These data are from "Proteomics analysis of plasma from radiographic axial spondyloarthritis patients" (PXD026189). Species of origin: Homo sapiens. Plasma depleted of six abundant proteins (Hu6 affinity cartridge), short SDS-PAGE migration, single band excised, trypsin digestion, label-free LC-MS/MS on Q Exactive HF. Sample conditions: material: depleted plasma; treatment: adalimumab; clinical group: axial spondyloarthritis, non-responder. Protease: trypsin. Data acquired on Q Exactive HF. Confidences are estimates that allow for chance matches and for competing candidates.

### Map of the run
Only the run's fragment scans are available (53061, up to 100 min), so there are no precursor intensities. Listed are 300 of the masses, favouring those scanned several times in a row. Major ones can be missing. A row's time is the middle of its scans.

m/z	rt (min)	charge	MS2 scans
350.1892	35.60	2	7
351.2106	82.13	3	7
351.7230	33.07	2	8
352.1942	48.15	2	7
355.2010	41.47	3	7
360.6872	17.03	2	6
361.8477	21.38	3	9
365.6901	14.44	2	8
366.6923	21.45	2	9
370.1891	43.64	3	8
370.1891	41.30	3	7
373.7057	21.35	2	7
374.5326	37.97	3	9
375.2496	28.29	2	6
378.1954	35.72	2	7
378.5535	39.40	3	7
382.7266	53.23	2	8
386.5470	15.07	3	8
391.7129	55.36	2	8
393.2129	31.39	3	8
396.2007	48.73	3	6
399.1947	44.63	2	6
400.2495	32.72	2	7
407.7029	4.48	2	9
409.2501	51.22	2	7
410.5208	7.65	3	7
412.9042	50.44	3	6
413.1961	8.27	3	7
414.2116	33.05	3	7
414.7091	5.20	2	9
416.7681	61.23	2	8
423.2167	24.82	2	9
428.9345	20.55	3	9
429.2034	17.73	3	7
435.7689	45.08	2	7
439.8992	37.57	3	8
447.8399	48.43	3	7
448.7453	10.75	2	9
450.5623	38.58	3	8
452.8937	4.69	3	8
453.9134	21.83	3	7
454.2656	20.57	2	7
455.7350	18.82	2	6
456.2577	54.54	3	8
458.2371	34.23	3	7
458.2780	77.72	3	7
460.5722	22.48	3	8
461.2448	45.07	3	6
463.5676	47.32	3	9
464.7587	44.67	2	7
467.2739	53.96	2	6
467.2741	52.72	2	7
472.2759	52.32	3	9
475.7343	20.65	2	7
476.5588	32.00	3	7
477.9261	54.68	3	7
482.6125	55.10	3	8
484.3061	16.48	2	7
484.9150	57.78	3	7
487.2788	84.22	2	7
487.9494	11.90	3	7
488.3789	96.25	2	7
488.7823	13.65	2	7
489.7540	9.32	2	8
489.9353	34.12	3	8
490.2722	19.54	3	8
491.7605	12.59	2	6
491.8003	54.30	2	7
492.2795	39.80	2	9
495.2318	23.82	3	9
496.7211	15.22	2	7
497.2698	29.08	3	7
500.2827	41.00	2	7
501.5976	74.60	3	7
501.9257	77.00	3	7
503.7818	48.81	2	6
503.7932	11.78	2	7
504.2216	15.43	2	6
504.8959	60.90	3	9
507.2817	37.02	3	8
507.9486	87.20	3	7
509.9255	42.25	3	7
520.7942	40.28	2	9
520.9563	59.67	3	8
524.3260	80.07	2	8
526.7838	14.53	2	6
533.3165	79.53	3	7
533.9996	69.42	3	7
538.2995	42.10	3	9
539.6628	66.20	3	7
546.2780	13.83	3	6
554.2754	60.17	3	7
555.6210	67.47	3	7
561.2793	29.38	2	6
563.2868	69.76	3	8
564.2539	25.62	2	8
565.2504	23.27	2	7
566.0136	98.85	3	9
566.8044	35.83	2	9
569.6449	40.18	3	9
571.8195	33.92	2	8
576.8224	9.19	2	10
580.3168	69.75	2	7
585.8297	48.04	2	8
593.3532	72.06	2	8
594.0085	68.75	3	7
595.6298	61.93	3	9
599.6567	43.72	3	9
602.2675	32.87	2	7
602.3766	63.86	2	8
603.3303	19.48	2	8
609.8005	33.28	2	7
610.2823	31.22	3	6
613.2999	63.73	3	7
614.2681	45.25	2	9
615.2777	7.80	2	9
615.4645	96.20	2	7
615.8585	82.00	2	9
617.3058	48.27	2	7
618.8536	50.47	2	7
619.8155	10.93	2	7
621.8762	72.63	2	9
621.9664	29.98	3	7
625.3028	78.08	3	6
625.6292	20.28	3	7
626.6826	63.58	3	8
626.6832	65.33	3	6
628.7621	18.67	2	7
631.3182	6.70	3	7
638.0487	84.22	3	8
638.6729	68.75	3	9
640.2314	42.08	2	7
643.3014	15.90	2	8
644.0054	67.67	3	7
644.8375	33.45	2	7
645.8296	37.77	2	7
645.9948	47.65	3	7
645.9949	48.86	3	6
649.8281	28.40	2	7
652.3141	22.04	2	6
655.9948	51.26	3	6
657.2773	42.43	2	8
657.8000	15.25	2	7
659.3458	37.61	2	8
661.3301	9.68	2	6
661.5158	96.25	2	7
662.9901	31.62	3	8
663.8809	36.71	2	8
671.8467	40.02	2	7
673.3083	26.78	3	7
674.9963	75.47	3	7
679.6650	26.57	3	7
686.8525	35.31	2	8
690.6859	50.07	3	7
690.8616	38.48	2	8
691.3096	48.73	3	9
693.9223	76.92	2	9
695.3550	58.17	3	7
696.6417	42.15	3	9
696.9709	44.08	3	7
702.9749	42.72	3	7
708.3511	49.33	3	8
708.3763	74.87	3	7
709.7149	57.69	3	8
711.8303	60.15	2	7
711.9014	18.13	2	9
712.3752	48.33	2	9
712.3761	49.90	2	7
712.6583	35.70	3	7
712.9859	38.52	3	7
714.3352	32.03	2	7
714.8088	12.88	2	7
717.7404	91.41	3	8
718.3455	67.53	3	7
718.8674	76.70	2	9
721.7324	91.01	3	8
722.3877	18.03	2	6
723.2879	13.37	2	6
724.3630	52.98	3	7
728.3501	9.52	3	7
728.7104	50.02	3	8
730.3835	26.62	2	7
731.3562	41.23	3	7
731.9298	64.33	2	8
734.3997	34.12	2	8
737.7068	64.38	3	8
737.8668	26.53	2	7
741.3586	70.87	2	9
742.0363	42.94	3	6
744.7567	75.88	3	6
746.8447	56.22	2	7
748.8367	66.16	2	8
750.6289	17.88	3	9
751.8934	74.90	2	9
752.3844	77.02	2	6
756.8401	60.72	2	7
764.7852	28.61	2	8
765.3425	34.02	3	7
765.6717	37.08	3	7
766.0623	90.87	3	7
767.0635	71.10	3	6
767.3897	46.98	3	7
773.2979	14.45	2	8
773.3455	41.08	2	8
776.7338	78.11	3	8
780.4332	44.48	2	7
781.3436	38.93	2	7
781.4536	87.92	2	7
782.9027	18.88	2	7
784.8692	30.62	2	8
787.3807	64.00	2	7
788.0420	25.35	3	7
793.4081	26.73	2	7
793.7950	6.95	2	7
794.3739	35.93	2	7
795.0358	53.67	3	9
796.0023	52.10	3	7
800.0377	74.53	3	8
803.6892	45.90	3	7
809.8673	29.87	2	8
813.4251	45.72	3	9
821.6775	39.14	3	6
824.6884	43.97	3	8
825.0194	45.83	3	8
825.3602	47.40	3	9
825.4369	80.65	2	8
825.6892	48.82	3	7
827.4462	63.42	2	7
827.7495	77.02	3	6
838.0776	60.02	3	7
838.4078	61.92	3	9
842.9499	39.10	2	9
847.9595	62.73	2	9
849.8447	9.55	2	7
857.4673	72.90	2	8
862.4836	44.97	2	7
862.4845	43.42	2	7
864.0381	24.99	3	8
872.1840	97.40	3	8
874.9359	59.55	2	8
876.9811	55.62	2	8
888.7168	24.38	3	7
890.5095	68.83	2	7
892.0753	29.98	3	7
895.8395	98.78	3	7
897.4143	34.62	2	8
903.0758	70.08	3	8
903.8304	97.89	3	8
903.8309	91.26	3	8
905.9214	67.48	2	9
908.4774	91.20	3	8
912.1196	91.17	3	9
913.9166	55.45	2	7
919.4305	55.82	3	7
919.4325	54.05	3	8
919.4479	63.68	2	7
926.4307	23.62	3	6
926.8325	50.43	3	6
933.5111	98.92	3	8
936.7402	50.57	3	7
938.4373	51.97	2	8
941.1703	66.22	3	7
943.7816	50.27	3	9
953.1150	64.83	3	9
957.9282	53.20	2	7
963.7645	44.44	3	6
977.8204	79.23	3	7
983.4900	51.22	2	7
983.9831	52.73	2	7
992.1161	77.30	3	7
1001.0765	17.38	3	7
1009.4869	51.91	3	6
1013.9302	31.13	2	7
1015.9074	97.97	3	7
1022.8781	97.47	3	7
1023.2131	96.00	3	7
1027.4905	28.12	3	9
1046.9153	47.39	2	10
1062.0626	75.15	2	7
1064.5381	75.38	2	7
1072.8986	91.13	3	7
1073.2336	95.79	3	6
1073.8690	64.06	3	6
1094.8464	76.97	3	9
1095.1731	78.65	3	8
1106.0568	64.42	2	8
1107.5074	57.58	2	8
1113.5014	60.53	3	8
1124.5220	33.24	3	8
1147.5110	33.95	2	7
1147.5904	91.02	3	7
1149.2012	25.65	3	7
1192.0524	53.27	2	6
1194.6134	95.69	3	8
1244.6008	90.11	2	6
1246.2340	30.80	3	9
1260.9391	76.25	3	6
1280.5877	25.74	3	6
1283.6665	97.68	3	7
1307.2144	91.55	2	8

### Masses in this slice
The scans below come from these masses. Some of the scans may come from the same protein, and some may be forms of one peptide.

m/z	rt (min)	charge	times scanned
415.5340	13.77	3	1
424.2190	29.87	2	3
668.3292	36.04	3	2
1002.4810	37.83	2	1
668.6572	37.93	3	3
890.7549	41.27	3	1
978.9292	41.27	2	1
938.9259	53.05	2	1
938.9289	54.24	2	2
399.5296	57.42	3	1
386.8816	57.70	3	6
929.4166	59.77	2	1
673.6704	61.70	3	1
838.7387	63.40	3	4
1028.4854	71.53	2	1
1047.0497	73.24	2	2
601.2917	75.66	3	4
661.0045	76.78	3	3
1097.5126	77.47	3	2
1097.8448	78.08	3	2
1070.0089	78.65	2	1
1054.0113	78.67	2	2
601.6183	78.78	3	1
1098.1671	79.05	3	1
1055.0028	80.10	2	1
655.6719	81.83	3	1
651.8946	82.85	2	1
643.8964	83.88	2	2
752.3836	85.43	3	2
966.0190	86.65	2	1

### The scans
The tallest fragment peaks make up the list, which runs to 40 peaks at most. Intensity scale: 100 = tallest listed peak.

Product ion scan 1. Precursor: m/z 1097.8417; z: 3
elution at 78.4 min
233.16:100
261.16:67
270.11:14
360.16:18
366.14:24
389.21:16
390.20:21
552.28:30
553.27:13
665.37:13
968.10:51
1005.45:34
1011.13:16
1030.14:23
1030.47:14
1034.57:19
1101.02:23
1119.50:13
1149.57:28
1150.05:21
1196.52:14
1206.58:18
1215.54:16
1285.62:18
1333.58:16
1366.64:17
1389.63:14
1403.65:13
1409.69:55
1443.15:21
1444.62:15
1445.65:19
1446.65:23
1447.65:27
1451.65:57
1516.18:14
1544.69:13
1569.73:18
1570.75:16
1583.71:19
Labelled peaks:
* 389.21 = y4
* 552.28 = y5 +Y
* 665.37 = y6 +I
* 1034.57 = y9 +QLQ
* 1149.57 = y10 +D
* 1409.69 = y12 +PY
* 1569.73 = y13 +C(cam)
* 1215.54 = y20(2+)
* 1451.65 = y24(2+)
* 968.10 = y24(3+)
* 1516.18 = y25(2+) +E
* 1011.13 = y25(3+)
* 261.16 = b2 +FL
* 390.20 = b3 +E
* 1544.69 = b25(2+)
* 1443.15 = b23-18(2+)
* 233.16 = a2
* 360.16 = internal-PFD
Top hit: FLEPFDIDDHQQ(deam)VHC(cam)PYDQLQIYANGK 0.45; FLEPFDIDDHQ(deam)QVHC(cam)PYDQLQIYANGK 0.40
Source protein: Complement C1r subcomponent (C1R, P00736)

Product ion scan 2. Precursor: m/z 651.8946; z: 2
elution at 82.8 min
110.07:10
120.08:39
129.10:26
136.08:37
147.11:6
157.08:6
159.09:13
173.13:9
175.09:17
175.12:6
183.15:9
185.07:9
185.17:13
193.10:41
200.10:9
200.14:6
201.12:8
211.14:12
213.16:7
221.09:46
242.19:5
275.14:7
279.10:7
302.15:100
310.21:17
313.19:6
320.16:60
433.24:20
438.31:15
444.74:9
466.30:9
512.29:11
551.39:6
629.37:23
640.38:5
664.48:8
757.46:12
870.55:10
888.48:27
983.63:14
Labelled peaks:
* 629.37 = y5
* 757.46 = y6 +K
* 870.55 = y7 +I
* 221.09 = b2 +GY
* 320.16 = b3 +V
* 433.24 = b4 +I
* 983.63 = b9
* 302.15 = b3-18
* 193.10 = a2
* 183.15 = internal-PL-28
* 185.17 = internal-VI-28
* 211.14 = internal-PL
* 213.16 = internal-VI
* 242.19 = internal-IK
* 310.21 = internal-PLV
* 438.31 = internal-KPLV
* 512.29 = internal-PLVW(ox)
* 136.08 = Y immonium
* 159.09 = W immonium
Top hit: GYVIIKPLVW(ox)V 0.75
Source protein: Serum amyloid P-component (APCS, P02743), if the peptide is right

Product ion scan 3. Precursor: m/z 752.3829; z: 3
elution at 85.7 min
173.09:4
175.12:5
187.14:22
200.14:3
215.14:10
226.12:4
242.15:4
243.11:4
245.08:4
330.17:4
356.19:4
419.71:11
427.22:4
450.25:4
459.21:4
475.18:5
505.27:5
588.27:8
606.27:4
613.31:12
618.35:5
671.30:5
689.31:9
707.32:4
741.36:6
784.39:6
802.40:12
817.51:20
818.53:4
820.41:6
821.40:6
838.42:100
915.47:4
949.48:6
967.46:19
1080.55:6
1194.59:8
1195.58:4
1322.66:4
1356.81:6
Labelled peaks:
* 175.12 = y1 +R
* 450.25 = y3 +QF
* 613.31 = y4 +Y
* 741.36 = y5 +Q
* 838.42 = y6 +P
* 419.71 = y6(2+)
* 967.46 = y7 +Q(deam)
* 1080.55 = y8 +L
* 1194.59 = y9 +N
* 1322.66 = y10 +Q
* 215.14 = b2 +TL
* 330.17 = b3 +D
* 459.21 = b4 +E
* 606.27 = b5 +F
* 707.32 = b6 +T
* 820.41 = b7 +I
* 821.40 = y6-17
* 588.27 = b5-18
* 689.31 = b6-18
* 802.40 = b7-18
* 915.47 = b8-18
* 187.14 = a2
* 226.12 = internal-PQ
* 242.15 = internal-IQ
* 243.11 = internal-QN
* 245.08 = internal-DE
* 356.19 = internal-IQN
Top hit: TLDEFTIIQNLQ(deam)PQYQFR 0.99
Source protein: Complement C1r subcomponent (C1R, P00736)

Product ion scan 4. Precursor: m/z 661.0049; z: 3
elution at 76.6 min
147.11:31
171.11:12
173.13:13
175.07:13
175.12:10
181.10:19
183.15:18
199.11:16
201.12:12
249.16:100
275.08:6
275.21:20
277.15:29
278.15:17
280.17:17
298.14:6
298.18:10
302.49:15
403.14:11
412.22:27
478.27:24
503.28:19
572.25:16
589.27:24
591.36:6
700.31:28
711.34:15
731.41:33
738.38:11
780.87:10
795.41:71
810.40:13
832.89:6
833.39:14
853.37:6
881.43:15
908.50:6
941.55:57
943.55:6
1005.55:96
Labelled peaks:
* 147.11 = y1 +K
* 278.15 = y2 +M
* 478.27 = y4 +SL
* 591.36 = y5 +I
* 738.38 = y6 +M(ox)
* 795.41 = y7 +G
* 908.50 = y8 +L
* 1005.55 = y9 +P
* 503.28 = y9(2+)
* 277.15 = b2 +IY
* 731.41 = y7-64
* 941.55 = y9-64
* 249.16 = a2
* 171.11 = internal-LG
* 173.13 = internal-TV-28
* 181.10 = internal-PT-18
* 199.11 = internal-PT
* 201.12 = internal-TV
* 275.08 = internal-NC(cam)
* 280.17 = internal-PTV-18
* 298.18 = internal-PTV
* 403.14 = internal-NC(cam)Q
* 412.22 = internal-PTVN
* 572.25 = internal-PTVNC(cam)
* 700.31 = internal-PTVNC(cam)Q
Top hit: IYPTVNC(cam)QPLGM(ox)ISLMK 0.99
Source protein: Kininogen-1 (KNG1, P01042)

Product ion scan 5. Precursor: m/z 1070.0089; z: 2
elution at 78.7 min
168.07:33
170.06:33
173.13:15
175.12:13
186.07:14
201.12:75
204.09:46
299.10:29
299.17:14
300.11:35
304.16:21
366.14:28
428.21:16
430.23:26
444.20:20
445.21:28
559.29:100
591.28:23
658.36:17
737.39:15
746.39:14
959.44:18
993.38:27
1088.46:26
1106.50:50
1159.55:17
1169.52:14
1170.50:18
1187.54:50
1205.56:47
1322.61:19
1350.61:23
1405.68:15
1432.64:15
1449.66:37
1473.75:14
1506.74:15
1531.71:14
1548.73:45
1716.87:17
Labelled peaks: none
Top hit: none found

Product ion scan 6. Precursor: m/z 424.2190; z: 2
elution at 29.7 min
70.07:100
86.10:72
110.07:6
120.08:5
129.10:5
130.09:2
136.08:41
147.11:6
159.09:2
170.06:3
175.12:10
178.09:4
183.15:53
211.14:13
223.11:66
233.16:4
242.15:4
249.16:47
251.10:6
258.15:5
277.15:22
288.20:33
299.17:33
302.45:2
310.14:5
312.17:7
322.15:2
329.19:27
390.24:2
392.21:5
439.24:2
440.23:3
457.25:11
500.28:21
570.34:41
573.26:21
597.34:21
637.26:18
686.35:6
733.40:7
Labelled peaks:
* 175.12 = y1 +R
* 288.20 = y2 +L
* 500.28 = y4 +PD
* 597.34 = y5 +P
* 299.17 = y5(2+)
* 251.10 = b2 +SY
* 223.11 = a2
* 310.14 = internal-PPD
* 70.07 = P immonium
* 86.10 = L/I immonium
* 136.08 = Y immonium
Top hit: SYPPDLR 0.85
Source protein: Complement C1r subcomponent (C1R, P00736)
Further peaks fit a co-eluting peptide: IYLQPGR (2+, m/z 423.74): b2 277.15, y3 329.19, b3 390.24, y4 457.25, y5 570.34, y6 733.40

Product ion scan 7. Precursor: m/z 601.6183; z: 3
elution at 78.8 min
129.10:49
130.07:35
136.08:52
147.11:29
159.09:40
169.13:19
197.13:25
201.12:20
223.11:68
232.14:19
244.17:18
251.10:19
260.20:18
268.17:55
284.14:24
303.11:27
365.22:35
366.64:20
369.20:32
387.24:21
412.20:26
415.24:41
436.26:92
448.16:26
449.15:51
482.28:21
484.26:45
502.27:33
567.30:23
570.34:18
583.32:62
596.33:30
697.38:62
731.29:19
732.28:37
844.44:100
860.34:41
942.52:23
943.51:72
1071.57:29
Labelled peaks:
* 232.14 = y2 +GR
* 369.20 = y3 +H
* 482.28 = y4 +I
* 596.33 = y5 +N
* 697.38 = y6 +T
* 844.44 = y7 +F
* 943.51 = y8 +V
* 1071.57 = y9 +Q
* 449.15 = b4
* 732.28 = b6 +PW
* 860.34 = b7 +Q
* 412.20 = internal-PWQ
* 159.09 = W immonium
Top hit: M(ox)GN(-nh3)FPWQVFTNIHGR 0.65
Source protein: Complement C1r subcomponent (C1R, P00736), if the peptide is right

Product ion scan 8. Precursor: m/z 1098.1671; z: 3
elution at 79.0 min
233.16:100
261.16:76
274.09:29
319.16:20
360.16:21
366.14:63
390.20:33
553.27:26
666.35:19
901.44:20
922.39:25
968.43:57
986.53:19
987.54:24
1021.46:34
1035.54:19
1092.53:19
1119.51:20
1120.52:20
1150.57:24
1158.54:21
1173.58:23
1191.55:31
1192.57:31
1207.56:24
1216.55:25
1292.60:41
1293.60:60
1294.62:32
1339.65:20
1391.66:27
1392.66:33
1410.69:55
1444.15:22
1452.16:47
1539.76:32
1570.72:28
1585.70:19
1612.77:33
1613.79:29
Labelled peaks:
* 319.16 = y3 +N(deam)GK
* 553.27 = y5 +YA
* 666.35 = y6 +I
* 1035.54 = y9 +QLQ
* 1150.57 = y10 +D
* 1410.69 = y12 +PY
* 1570.72 = y13 +C(cam)
* 1158.54 = y19(2+)
* 968.43 = y24(3+)
* 261.16 = b2 +FL
* 390.20 = b3 +E
* 1585.70 = b13
* 1452.16 = b23(2+)
* 1392.66 = y12-18
* 233.16 = a2
* 360.16 = internal-PFD
Top hit: FLEPFDIDDHQ(deam)QVHC(cam)PYDQLQIYAN(deam)GK 0.45; FLEPFDIDDHQQ(deam)VHC(cam)PYDQLQIYAN(deam)GK 0.40
Source protein: Complement C1r subcomponent (C1R, P00736)

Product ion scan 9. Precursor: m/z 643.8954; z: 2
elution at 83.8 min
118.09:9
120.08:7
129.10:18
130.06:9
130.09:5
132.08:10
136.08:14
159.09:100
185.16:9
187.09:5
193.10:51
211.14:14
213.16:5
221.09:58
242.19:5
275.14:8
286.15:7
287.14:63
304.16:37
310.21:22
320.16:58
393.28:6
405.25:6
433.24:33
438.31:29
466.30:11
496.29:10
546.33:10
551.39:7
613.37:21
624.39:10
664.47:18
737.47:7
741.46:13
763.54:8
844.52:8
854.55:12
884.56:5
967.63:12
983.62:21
Labelled peaks:
* 118.09 = y1 +V
* 304.16 = y2 +W
* 613.37 = y5 +PLV
* 741.46 = y6 +K
* 854.55 = y7 +I
* 967.63 = y8 +I
* 221.09 = b2 +GY
* 320.16 = b3 +V
* 433.24 = b4 +I
* 546.33 = b5 +I
* 884.56 = b8 +KPL
* 983.62 = b9 +V
* 286.15 = y2-18
* 193.10 = a2
* 405.25 = a4
* 185.16 = internal-VI-28
* 211.14 = internal-PL
* 213.16 = internal-VI
* 242.19 = internal-IK
* 310.21 = internal-PLV
* 438.31 = internal-KPLV
* 496.29 = internal-PLVW
* 136.08 = Y immonium
* 159.09 = W immonium
Top hit: GYVIIKPLVWV 0.99
Source protein: Serum amyloid P-component (APCS, P02743)

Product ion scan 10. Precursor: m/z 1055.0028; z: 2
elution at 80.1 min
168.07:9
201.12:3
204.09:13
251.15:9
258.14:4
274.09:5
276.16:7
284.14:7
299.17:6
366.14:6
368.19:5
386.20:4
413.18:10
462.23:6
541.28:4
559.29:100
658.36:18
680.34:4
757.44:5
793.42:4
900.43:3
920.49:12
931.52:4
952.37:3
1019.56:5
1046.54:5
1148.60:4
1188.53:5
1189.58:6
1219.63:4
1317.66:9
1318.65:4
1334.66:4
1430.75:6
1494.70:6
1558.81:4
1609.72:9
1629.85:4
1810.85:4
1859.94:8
Labelled peaks:
* 276.16 = y2 +EK
* 462.23 = y3 +W
* 559.29 = y4 +P
* 658.36 = y5 +V
* 920.49 = y7 +YV
* 1019.56 = y8 +V
* 1148.60 = y9 +E
* 1219.63 = y10 +A
* 1334.66 = y11 +N(deam)
* 1494.70 = y12 +C(cam)
* 1609.72 = y13 +D
* 299.17 = b3 +LGQ
* 386.20 = b4 +S
* 1188.53 = b11
* 258.14 = y2-18
* 541.28 = y4-18
* 368.19 = b4-18
* 201.12 = internal-SL
* 284.14 = internal-PW
* 413.18 = internal-PWE
Top hit: LGQSLDC(cam)N(deam)AEVYVVPWEK selected as M+1 0.90
Source protein: Kininogen-1 (KNG1, P01042)

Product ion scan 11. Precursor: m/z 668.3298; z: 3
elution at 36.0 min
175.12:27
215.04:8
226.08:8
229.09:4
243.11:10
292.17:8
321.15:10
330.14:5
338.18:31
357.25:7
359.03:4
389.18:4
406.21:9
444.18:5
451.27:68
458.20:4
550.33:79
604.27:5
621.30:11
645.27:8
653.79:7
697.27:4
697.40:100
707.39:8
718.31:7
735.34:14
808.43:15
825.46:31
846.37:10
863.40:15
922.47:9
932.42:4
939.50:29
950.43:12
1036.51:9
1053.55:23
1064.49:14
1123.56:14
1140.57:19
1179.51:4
Labelled peaks:
* 175.12 = y1 +R
* 338.18 = y2 +Y
* 451.27 = y3 +L
* 550.33 = y4 +V
* 697.40 = y5 +F
* 825.46 = y6 +Q
* 939.50 = y7 +N
* 1053.55 = y8 +N
* 1140.57 = y9 +S
* 292.17 = b2 +KY
* 406.21 = b3 +N
* 621.30 = b5 +SQ
* 735.34 = b6 +N
* 863.40 = b7 +Q
* 950.43 = b8 +S
* 653.79 = b11(2+) +NNQ
* 321.15 = y2-17
* 808.43 = y6-17
* 1036.51 = y8-17
* 389.18 = b3-17
* 604.27 = b5-17
* 718.31 = b6-17
* 846.37 = b7-17
* 932.42 = b8-18
* 645.27 = b11-17(2+)
* 229.09 = internal-NN
* 243.11 = internal-QN
* 330.14 = internal-NSQ
* 444.18 = internal-NSQN
* 458.20 = internal-SQNQ
Top hit: KYNSQNQSNNQFVLYR 0.99
Source protein: Kininogen-1 (KNG1, P01042)

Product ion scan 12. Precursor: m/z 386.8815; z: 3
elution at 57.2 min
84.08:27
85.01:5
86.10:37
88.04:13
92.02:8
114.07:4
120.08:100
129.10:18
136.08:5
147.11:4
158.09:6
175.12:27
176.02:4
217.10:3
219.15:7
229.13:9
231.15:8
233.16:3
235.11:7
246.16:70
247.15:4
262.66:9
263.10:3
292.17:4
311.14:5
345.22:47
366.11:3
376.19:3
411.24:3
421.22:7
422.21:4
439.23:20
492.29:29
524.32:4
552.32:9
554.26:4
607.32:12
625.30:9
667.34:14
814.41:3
Labelled peaks:
* 175.12 = y1 +R
* 246.16 = y2 +A
* 345.22 = y3 +V
* 492.29 = y4 +F
* 607.32 = y5 +D
* 292.17 = b2 +KY
* 439.23 = b3 +F
* 552.32 = b4 +I
* 667.34 = b5 +D
* 814.41 = b6 +F
* 158.09 = y1-17
* 229.13 = y2-17
* 421.22 = b3-18
* 411.24 = a3
* 524.32 = a4
* 219.15 = internal-FV-28
* 235.11 = internal-DF-28
* 247.15 = internal-FV
* 263.10 = internal-DF
* 311.14 = internal-YF
* 376.19 = internal-FID
* 84.08 = K-17 immonium
* 86.10 = L/I immonium
* 88.04 = D immonium
* 120.08 = F immonium
* 136.08 = Y immonium
Top hit: KYFIDFVAR 0.99
Source protein: Kininogen-1 (KNG1, P01042)

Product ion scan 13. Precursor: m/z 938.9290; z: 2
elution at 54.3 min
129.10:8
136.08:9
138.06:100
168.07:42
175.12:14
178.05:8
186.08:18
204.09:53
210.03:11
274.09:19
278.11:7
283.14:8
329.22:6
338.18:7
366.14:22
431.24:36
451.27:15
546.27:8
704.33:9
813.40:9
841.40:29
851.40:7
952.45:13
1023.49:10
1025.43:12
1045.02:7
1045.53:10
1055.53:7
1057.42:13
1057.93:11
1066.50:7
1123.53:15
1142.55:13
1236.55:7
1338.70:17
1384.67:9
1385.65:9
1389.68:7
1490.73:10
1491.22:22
Labelled peaks:
* 175.12 = y1 +R
* 338.18 = y2 +Y
* 451.27 = y3 +L
* 1055.53 = y8
* 1142.55 = y9 +S
* 1384.67 = y11 +NQ
* 278.11 = b2 +YN
* 136.08 = Y immonium
Top hit: YNSQNQSNN(deam)Q(deam)FVLYR 0.35; YNSQNQSN(deam)NQ(deam)FVLYR 0.25; YNSQNQSN(deam)N(deam)QFVLYR 0.20
Source protein: Kininogen-1 (KNG1, P01042)

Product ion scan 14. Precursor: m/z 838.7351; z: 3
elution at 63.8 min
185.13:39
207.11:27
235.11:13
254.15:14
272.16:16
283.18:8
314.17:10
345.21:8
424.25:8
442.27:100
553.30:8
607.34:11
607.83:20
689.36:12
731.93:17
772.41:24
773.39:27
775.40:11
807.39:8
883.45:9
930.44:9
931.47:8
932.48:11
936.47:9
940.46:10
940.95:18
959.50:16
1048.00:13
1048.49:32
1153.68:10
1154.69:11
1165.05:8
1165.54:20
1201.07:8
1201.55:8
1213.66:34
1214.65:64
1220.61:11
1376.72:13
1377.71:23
Labelled peaks:
* 345.21 = y3 +PTK
* 442.27 = y4 +P
* 932.48 = y8
* 1214.65 = y11 +PGK
* 607.83 = y11(2+)
* 1377.71 = y12 +Y
* 689.36 = y12(2+)
* 940.46 = y16(2+)
* 1048.49 = y18(2+) +SQ(deam)
* 1165.54 = y20(2+) +SF
* 1201.07 = y21(2+) +A
* 185.13 = b2 +IA
* 272.16 = b3 +S
* 424.25 = y4-18
* 553.30 = y5-18
* 254.15 = b3-18
* 207.11 = internal-SF-28
* 235.11 = internal-SF
* 283.18 = internal-PGK
Top hit: IASFSQ(deam)NC(cam)DIYPGKDFVQ(deam)PPTK 0.45; IASFSQN(deam)C(cam)DIYPGKDFVQ(deam)PPTK 0.40
Source protein: Kininogen-1 (KNG1, P01042)

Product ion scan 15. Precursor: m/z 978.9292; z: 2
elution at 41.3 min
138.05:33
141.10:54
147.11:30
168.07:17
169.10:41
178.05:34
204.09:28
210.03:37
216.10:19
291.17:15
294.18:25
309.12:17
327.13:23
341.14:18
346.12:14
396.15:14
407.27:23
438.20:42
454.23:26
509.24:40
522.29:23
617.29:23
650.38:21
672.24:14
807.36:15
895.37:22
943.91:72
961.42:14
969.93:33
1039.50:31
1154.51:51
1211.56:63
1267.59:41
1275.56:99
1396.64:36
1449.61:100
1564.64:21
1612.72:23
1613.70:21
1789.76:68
Labelled peaks:
* 147.11 = y1 +K
* 294.18 = y2 +F
* 407.27 = y3 +L
* 522.29 = y4 +D
* 650.38 = y5 +K
* 1039.50 = y8 +C(cam)ND
* 1154.51 = y9 +D
* 1267.59 = y10 +I
* 1396.64 = y11 +E
* 1612.72 = y13 +SE
* 327.13 = b3-18
* 672.24 = b6-18
* 969.93 = precursor-18(2+)
* 346.12 = internal-SEE
Top hit: ESQSEEIDC(cam)NDKDLFK 0.99
Source protein: Kininogen-1 (KNG1, P01042)

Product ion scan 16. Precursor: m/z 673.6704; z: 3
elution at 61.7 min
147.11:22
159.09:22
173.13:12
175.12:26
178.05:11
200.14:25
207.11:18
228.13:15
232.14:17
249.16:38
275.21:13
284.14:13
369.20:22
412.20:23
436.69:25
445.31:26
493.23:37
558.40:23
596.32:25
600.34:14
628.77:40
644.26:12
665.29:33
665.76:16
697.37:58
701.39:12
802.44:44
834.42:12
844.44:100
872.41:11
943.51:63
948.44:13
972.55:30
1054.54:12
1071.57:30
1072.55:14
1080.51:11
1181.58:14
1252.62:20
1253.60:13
Labelled peaks:
* 175.12 = y1 +R
* 232.14 = y2 +G
* 369.20 = y3 +H
* 596.32 = y5 +NI
* 697.37 = y6 +T
* 844.44 = y7 +F
* 943.51 = y8 +V
* 1071.57 = y9 +Q
* 200.14 = b2 +AK
* 948.44 = b8
* 1054.54 = y9-17
* 228.13 = internal-QV
* 284.14 = internal-PW
* 412.20 = internal-PWQ
* 159.09 = W immonium
Top hit: AKM(ox)GNFPWQVFTNIHGR 0.99
Source protein: Complement C1r subcomponent (C1R, P00736)

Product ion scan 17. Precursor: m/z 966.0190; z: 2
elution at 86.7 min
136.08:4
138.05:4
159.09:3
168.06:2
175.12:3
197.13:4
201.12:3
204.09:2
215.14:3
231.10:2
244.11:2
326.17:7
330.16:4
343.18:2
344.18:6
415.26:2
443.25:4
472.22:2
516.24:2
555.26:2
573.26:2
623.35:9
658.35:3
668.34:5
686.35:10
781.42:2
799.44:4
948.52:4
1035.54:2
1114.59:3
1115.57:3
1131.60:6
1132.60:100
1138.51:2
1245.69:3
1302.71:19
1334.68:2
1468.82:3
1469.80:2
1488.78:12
Labelled peaks:
* 175.12 = y1 +R
* 623.35 = y5
* 948.52 = y8 +PID
* 1035.54 = y9 +S
* 1132.60 = y10 +P
* 1245.69 = y11 +I
* 1302.71 = y12 +G
* 1488.78 = y13 +W
* 215.14 = b2 +IT
* 344.18 = b3 +E
* 443.25 = b4 +V
* 686.35 = b6 +WG
* 799.44 = b7 +I
* 1114.59 = y10-18
* 1115.57 = y10-17
* 197.13 = b2-18
* 326.17 = b3-18
* 668.34 = b6-18
* 781.42 = b7-18
* 415.26 = a4
* 658.35 = a6
* 201.12 = internal-TV
* 231.10 = internal-TE
* 244.11 = internal-WG
* 330.16 = internal-TEV
* 343.18 = internal-VWG
* 472.22 = internal-EVWG
* 516.24 = internal-TEVW
* 159.09 = W immonium
Top hit: ITEVWGIPSPIDTVFTR 0.99
Source protein: Proteoglycan 4 (PRG4, Q92954)

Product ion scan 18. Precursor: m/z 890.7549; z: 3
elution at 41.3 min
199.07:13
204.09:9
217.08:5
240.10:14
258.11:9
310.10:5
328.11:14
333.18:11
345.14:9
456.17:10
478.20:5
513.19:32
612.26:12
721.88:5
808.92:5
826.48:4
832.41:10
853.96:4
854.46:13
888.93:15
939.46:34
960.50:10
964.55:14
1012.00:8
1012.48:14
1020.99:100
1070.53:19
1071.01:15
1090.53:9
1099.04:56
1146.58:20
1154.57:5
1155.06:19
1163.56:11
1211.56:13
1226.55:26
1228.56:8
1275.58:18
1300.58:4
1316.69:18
Labelled peaks:
* 333.18 = y3 +GEK
* 832.41 = y7
* 960.50 = y8 +K
* 1146.58 = y9 +W
* 1316.69 = y11 +GI
* 808.92 = y14(2+) +TAQ
* 888.93 = y15(2+) +C(cam)
* 939.46 = y16(2+) +T
* 1020.99 = y17(2+) +Y
* 1070.53 = y18(2+) +V
* 1099.04 = y19(2+) +G
* 217.08 = b2 +ES
* 1012.48 = y17-17(2+)
* 1090.53 = y19-17(2+)
* 199.07 = b2-18
* 328.11 = b3-18
* 456.17 = b4-18
* 513.19 = b5-18
* 612.26 = b6-18
* 240.10 = internal-EQ-18
* 258.11 = internal-EQ
* 345.14 = internal-SEQ
Top hit: ESEQGVYTC(cam)TAQGIWKNEQKGEK 0.99
Source protein: Complement C1r subcomponent (C1R, P00736)

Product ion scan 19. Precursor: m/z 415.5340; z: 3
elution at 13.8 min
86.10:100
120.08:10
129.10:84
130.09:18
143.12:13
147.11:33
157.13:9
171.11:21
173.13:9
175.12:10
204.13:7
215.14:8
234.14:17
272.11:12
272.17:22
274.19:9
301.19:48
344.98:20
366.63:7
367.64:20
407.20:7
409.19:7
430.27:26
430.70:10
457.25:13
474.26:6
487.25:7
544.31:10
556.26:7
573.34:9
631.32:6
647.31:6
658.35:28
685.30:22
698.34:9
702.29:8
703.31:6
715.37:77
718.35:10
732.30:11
Labelled peaks:
* 175.12 = y1 +R
* 272.17 = y2 +P
* 457.25 = y4 +GQ
* 732.30 = y6 +DC(cam)
* 430.70 = y7(2+) +K
* 487.25 = y8(2+) +I
* 272.11 = b2 +C(pyrocam)K
* 86.10 = L/I immonium
Top hit: C(pyrocam)KIKDC(cam)GQPR 0.75
Source protein: Complement C1r subcomponent (C1R, P00736), if the peptide is right

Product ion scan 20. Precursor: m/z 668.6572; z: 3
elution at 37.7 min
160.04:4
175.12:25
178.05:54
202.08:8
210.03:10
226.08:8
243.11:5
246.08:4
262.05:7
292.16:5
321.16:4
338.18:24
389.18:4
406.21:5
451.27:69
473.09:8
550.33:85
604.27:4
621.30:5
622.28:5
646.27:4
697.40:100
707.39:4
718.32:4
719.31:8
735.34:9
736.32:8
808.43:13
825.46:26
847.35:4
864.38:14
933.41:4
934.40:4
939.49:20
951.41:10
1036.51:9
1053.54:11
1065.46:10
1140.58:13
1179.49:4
Compared with scan 11, the neutral mass is about 0.98 Da heavier. Recurring here: that scan's y2, y3, y4, y5, y6, y7, y8 and y9. Shifted by that mass: scan 11's b5 to 622.28, b6 to 736.32, b7 to 864.38, b8 to 951.41.
Labelled peaks:
* 175.12 = y1 +R
* 338.18 = y2 +Y
* 451.27 = y3 +L
* 550.33 = y4 +V
* 697.40 = y5 +F
* 825.46 = y6 +Q
* 939.49 = y7 +N
* 1053.54 = y8 +N
* 1140.58 = y9 +S
* 292.16 = b2 +KY
* 406.21 = b3 +N
* 622.28 = b5 +SQ(deam)
* 736.32 = b6 +N
* 864.38 = b7 +Q
* 951.41 = b8 +S
* 1065.46 = b9 +N
* 1179.49 = b10 +N
* 321.16 = y2-17
* 808.43 = y6-17
* 1036.51 = y8-17
* 389.18 = b3-17
* 604.27 = b5-18
* 718.32 = b6-18
* 719.31 = b6-17
* 847.35 = b7-17
* 933.41 = b8-18
* 934.40 = b8-17
* 202.08 = internal-NS
* 243.11 = internal-NQ
Top hit: KYNSQ(deam)NQSNNQFVLYR 0.55; KYNSQNQ(deam)SNNQFVLYR 0.20; KYNSQN(deam)QSNNQFVLYR 0.15
Source protein: Kininogen-1 (KNG1, P01042)

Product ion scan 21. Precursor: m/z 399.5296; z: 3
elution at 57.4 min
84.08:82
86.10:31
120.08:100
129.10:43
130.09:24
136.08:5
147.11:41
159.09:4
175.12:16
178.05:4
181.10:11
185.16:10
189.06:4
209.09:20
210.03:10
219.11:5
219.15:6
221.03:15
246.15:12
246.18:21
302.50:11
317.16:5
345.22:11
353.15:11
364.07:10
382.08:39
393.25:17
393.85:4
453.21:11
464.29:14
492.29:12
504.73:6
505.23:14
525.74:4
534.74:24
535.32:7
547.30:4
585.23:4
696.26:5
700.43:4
Compared with scan 12, the neutral mass is about 37.94 Da heavier. Shared peaks include scan 12's y1, y2, y3 and y4.
Labelled peaks:
* 175.12 = y1 +R
* 246.15 = y2 +A
* 345.22 = y3 +V
* 492.29 = y4 +F
* 453.21 = y7(2+) +FID(ca)
* 534.74 = y8(2+) +Y
* 353.15 = b5(2+)
* 525.74 = y8-18(2+)
* 393.85 = precursor-17(3+)
* 84.08 = K-17 immonium
* 86.10 = L/I immonium
* 120.08 = F immonium
* 136.08 = Y immonium
Top hit: KYFIDFVAR plus a calcium ion in place of two protons (+37.947 Da), site not determined 0.90
Source protein: Kininogen-1 (KNG1, P01042)

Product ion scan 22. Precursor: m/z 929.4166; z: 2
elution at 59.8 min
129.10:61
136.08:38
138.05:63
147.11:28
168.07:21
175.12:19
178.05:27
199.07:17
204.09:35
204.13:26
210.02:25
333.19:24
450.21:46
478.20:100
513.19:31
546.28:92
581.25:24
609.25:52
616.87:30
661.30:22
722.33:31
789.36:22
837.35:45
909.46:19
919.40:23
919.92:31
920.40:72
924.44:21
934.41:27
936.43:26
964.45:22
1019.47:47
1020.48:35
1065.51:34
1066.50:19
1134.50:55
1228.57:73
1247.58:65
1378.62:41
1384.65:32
Labelled peaks:
* 147.11 = y1 +K
* 333.19 = y2 +W
* 964.45 = y8
* 1065.51 = y9 +T
* 1228.57 = y10 +Y
* 1384.65 = y12 +GV
* 129.10 = y1-18
* 199.07 = b2-18
* 513.19 = b5-18
* 920.40 = precursor-18(2+)
* 136.08 = Y immonium
Top hit: ESEQGVYTC(cam)TAQ(deam)GIWK 0.85
Source protein: Complement C1r subcomponent (C1R, P00736)

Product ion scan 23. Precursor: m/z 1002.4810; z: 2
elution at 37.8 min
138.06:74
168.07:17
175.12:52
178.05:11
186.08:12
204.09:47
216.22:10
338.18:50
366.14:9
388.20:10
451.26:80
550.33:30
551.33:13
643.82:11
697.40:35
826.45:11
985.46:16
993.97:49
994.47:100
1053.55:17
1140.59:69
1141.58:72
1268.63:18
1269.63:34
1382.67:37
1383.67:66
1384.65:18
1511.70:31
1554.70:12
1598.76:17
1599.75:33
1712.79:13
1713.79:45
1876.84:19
Labelled peaks:
* 175.12 = y1 +R
* 338.18 = y2 +Y
* 451.26 = y3 +L
* 550.33 = y4 +V
* 697.40 = y5 +F
* 1053.55 = y8 +NNQ
* 1140.59 = y9 +S
* 1269.63 = y10 +Q(deam)
* 1383.67 = y11 +N
* 1598.76 = y13 +SQ
* 1712.79 = y14 +N
* 388.20 = b3-18
* 993.97 = precursor-17(2+)
* 994.47 = precursor-17(2+) iso1
Top hit: KYNSQNQ(deam)SNNQFVLYR 0.45; KYNSQN(deam)QSNNQFVLYR 0.25; KYNSQ(deam)NQSNNQFVLYR 0.25
Source protein: Kininogen-1 (KNG1, P01042)

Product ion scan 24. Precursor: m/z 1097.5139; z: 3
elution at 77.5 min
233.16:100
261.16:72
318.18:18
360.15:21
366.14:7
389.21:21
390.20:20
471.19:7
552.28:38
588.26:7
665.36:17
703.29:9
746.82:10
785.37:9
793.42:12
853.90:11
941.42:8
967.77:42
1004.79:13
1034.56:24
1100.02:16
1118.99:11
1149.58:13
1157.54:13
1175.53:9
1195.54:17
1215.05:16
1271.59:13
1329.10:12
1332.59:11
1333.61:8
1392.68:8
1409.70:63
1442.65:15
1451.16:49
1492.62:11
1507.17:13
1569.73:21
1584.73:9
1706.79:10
Labelled peaks:
* 318.18 = y3 +NGK
* 389.21 = y4 +A
* 552.28 = y5 +Y
* 665.36 = y6 +I
* 793.42 = y7 +Q
* 1034.56 = y9 +QL
* 1149.58 = y10 +D
* 1409.70 = y12 +PY
* 1569.73 = y13 +C(cam)
* 785.37 = y13(2+)
* 1706.79 = y14 +H
* 853.90 = y14(2+)
* 1100.02 = y18(2+)
* 1157.54 = y19(2+) +D
* 1215.05 = y20(2+) +D
* 1271.59 = y21(2+) +I
* 1329.10 = y22(2+) +D
* 1451.16 = y24(2+) +PF
* 967.77 = y24(3+)
* 261.16 = b2 +FL
* 390.20 = b3 +E
* 1584.73 = b13
* 941.42 = b15(2+) +HC(cam)
* 1392.68 = y12-17
* 1507.17 = y25-17(2+)
* 1442.65 = b23-18(2+)
* 233.16 = a2
* 360.15 = internal-PFD
* 588.26 = internal-PFDID
* 703.29 = internal-PFDIDD
Top hit: FLEPFDIDDHQQVHC(cam)PYDQLQIYANGK 0.99
Source protein: Complement C1r subcomponent (C1R, P00736)

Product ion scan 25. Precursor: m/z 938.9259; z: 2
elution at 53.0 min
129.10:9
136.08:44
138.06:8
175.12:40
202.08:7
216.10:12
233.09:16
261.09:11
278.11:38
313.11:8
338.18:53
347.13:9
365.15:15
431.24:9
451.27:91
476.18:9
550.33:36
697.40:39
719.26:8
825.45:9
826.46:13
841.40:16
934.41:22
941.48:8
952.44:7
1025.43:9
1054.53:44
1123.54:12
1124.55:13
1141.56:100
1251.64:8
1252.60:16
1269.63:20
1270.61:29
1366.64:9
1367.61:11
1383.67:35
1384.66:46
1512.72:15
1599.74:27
Compared with scan 11, this peptide measures about 126.13 Da lighter. The peaks in common include scan 11's y1, y2, y3, y4 and y5.
Labelled peaks:
* 175.12 = y1 +R
* 338.18 = y2 +Y
* 451.27 = y3 +L
* 550.33 = y4 +V
* 697.40 = y5 +F
* 1054.53 = y8 +NNQ(deam)
* 1141.56 = y9 +S
* 1269.63 = y10 +Q
* 1383.67 = y11 +N
* 1512.72 = y12 +Q(deam)
* 1599.74 = y13 +S
* 278.11 = b2 +YN
* 365.15 = b3 +S
* 1124.55 = y9-17
* 1252.60 = y10-17
* 1366.64 = y11-17
* 261.09 = b2-17
* 347.13 = b3-18
* 476.18 = b4-18
* 719.26 = b6-17
* 202.08 = internal-NS
* 216.10 = internal-QS
* 136.08 = Y immonium
Top hit: YNSQ(deam)NQSNNQ(deam)FVLYR 0.60; YNSQ(deam)NQSNN(deam)QFVLYR 0.20; YNSQ(deam)NQSN(deam)NQFVLYR 0.05
Source protein: Kininogen-1 (KNG1, P01042)

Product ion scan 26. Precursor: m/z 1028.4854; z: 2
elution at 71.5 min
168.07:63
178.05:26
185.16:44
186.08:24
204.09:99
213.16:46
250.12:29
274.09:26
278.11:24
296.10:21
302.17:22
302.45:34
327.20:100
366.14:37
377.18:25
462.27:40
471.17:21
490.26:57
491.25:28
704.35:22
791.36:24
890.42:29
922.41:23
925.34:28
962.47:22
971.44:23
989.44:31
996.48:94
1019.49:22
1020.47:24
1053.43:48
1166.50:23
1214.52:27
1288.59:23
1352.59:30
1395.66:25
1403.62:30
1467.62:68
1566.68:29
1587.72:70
Labelled peaks:
* 925.34 = y7
* 1053.43 = y8 +K
* 1166.50 = y9 +I
* 1352.59 = y10 +W
* 1467.62 = y11 +D
* 1566.68 = y12 +V
* 922.41 = y14(2+) +NY
* 213.16 = b2 +VL
* 327.20 = b3 +N
* 490.26 = b4 +Y
* 704.35 = b6 +VD
* 890.42 = b7 +W
* 989.44 = y8-64
* 1288.59 = y10-64
* 1403.62 = y11-64
* 185.16 = a2
* 996.48 = precursor-64(2+)
* 1019.49 = precursor-18(2+)
* 377.18 = internal-NYV
Top hit: VLNYVDWIKKEM(ox)EEED 0.99
Source protein: Complement C1r subcomponent (C1R, P00736)

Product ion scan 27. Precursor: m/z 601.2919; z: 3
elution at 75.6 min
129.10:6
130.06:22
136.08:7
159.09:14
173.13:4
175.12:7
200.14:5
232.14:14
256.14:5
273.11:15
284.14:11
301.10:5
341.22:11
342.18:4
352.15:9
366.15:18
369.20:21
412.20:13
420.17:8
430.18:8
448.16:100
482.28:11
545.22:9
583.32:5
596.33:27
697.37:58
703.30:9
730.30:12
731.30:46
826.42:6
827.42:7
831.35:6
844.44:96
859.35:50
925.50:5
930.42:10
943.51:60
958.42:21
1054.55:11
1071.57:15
Labelled peaks: none
Top hit: no reliable match

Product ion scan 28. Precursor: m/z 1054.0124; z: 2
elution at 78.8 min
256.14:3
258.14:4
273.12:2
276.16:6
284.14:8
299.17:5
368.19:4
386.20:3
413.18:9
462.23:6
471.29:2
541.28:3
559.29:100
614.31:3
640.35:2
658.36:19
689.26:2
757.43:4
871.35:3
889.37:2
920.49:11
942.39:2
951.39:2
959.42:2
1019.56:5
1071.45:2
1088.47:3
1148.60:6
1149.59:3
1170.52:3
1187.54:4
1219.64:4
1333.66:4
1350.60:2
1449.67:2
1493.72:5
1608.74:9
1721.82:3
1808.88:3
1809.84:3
Labelled peaks:
* 276.16 = y2 +EK
* 462.23 = y3 +W
* 559.29 = y4 +P
* 658.36 = y5 +V
* 920.49 = y7 +YV
* 1019.56 = y8 +V
* 1148.60 = y9 +E
* 1219.64 = y10 +A
* 1493.72 = y12 +C(cam)N
* 1608.74 = y13 +D
* 1721.82 = y14 +L
* 299.17 = b3 +LGQ
* 386.20 = b4 +S
* 614.31 = b6 +LD
* 959.42 = b9 +C(cam)NA
* 1088.47 = b10 +E
* 1187.54 = b11 +V
* 1350.60 = b12 +Y
* 1449.67 = b13 +V
* 258.14 = y2-18
* 541.28 = y4-18
* 640.35 = y5-18
* 368.19 = b4-18
* 871.35 = b8-17
* 942.39 = b9-17
* 1071.45 = b10-17
* 1170.52 = b11-17
* 256.14 = internal-PW-28
* 273.12 = internal-GQS
* 284.14 = internal-PW
* 413.18 = internal-PWE
Top hit: LGQSLDC(cam)NAEVYVVPWEK 0.99
Source protein: Kininogen-1 (KNG1, P01042)

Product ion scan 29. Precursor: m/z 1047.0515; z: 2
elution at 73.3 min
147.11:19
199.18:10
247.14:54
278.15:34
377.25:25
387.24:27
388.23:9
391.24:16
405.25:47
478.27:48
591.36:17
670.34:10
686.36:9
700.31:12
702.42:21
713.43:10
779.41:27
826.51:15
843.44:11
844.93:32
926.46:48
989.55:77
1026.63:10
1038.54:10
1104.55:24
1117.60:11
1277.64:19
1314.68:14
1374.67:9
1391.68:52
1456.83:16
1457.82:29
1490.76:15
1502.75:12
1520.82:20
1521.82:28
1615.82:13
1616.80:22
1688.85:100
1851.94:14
Against scan 4, this peptide measures about 112.10 Da heavier. Recurring here: that scan's y1, y2, y4 and y5.
Labelled peaks:
* 147.11 = y1 +K
* 278.15 = y2 +M
* 391.24 = y3 +L
* 478.27 = y4 +S
* 591.36 = y5 +I
* 779.41 = y7 +GM
* 989.55 = y9 +PL
* 1117.60 = y10 +Q
* 1277.64 = y11 +C(cam)
* 1391.68 = y12 +N
* 1490.76 = y13 +V
* 1688.85 = y15 +PT
* 844.93 = y15(2+)
* 926.46 = y16(2+) +Y
* 405.25 = b3 +KIY
* 702.42 = b6 +PTV
* 1104.55 = b9 +NC(cam)Q
* 1314.68 = b11 +PL
* 686.36 = b12(2+) +G
* 1502.75 = b13 +M
* 1615.82 = b14 +I
* 1374.67 = y12-17
* 387.24 = b3-18
* 388.23 = b3-17
* 377.25 = a3
* 1038.54 = precursor-17(2+)
* 700.31 = internal-PTVNC(cam)Q
Top hit: KIYPTVNC(cam)QPLGMISLMK 0.99
Source protein: Kininogen-1 (KNG1, P01042)

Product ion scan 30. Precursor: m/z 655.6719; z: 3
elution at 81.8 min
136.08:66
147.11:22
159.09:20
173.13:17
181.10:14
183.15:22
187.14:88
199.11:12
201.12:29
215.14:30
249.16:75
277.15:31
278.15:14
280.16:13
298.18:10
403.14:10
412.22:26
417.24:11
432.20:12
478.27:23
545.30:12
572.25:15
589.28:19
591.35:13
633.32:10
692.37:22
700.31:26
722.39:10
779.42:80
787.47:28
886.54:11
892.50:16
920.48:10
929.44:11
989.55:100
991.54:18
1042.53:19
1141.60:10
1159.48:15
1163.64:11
Relative to scan 4, the neutral mass is about 16.00 Da lighter. The peaks in common include that scan's b2, y1, y2, y4 and y5. Shifted by that mass: that scan's y6 to 722.39, y7 to 779.42, y8 to 892.50, y9 to 989.55.
Labelled peaks:
* 147.11 = y1 +K
* 278.15 = y2 +M
* 478.27 = y4 +SL
* 591.35 = y5 +I
* 722.39 = y6 +M
* 779.42 = y7 +G
* 892.50 = y8 +L
* 989.55 = y9 +P
* 277.15 = b2 +IY
* 249.16 = a2
* 173.13 = internal-TV-28
* 181.10 = internal-PT-18
* 199.11 = internal-PT
* 201.12 = internal-TV
* 280.16 = internal-PTV-18
* 298.18 = internal-PTV
* 403.14 = internal-NC(cam)Q
* 412.22 = internal-PTVN
* 572.25 = internal-PTVNC(cam)
* 700.31 = internal-PTVNC(cam)Q
* 136.08 = Y immonium
Top hit: IYPTVNC(cam)QPLGMISLMK 0.99
Source protein: Kininogen-1 (KNG1, P01042)

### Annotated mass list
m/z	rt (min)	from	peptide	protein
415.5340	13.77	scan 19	C(pyrocam)KIKDC(cam)GQPR (uncertain)	C1R, if the peptide is right
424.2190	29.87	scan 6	SYPPDLR	C1R
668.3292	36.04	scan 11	KYNSQNQSNNQFVLYR	KNG1
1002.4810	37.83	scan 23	KYNSQNQ(deam)SNNQFVLYR (site uncertain)	KNG1
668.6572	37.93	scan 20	KYNSQ(deam)NQSNNQFVLYR (site uncertain)	KNG1
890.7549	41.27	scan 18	ESEQGVYTC(cam)TAQGIWKNEQKGEK	C1R
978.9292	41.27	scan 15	ESQSEEIDC(cam)NDKDLFK	KNG1
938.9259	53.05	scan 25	YNSQ(deam)NQSNNQ(deam)FVLYR (site uncertain)	KNG1
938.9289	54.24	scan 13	YNSQNQSNN(deam)Q(deam)FVLYR (site uncertain)	KNG1
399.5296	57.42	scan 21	KYFIDFVAR and a calcium ion in place of two protons (+37.947 Da), position not fixed by the fragments	KNG1
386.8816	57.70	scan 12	KYFIDFVAR	KNG1
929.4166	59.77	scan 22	ESEQGVYTC(cam)TAQ(deam)GIWK	C1R
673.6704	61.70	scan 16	AKM(ox)GNFPWQVFTNIHGR	C1R
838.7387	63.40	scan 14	IASFSQ(deam)NC(cam)DIYPGKDFVQ(deam)PPTK (site uncertain)	KNG1
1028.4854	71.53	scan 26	VLNYVDWIKKEM(ox)EEED	C1R
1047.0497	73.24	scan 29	KIYPTVNC(cam)QPLGMISLMK	KNG1
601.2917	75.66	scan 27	unknown	-
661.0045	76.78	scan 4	IYPTVNC(cam)QPLGM(ox)ISLMK	KNG1
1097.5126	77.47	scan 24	FLEPFDIDDHQQVHC(cam)PYDQLQIYANGK	C1R
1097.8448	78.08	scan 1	FLEPFDIDDHQQ(deam)VHC(cam)PYDQLQIYANGK (site uncertain)	C1R
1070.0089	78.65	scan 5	unknown	-
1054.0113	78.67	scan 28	LGQSLDC(cam)NAEVYVVPWEK	KNG1
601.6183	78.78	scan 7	M(ox)GN(-nh3)FPWQVFTNIHGR (uncertain)	C1R, if the peptide is right
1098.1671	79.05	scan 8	FLEPFDIDDHQ(deam)QVHC(cam)PYDQLQIYAN(deam)GK (site uncertain)	C1R
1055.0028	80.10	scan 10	LGQSLDC(cam)N(deam)AEVYVVPWEK selected as M+1	KNG1
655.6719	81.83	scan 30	IYPTVNC(cam)QPLGMISLMK	KNG1
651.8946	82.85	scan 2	GYVIIKPLVW(ox)V (uncertain)	APCS, if the peptide is right
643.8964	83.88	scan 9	GYVIIKPLVWV	APCS
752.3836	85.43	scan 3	TLDEFTIIQNLQ(deam)PQYQFR	C1R
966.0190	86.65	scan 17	ITEVWGIPSPIDTVFTR	PRG4

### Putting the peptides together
- Scans 1, 3, 6, 8, 16, 18, 22, 24 and 26: 7 peptides of Complement C1r subcomponent (C1R, P00736). These scans cover residues 213-219, 236-262, 314-331, 421-443, 470-486 and 690-705 of its 705 residues. Scans 7 and 19 may belong here too.
- Scans 4, 10, 11, 12, 13, 14, 15, 20, 21, 23, 25, 28, 29 and 30: 8 peptides of Kininogen-1 (KNG1, P01042). These scans cover residues 20-35, 43-58, 241-262, 316-324 and 345-380 of its 644 residues.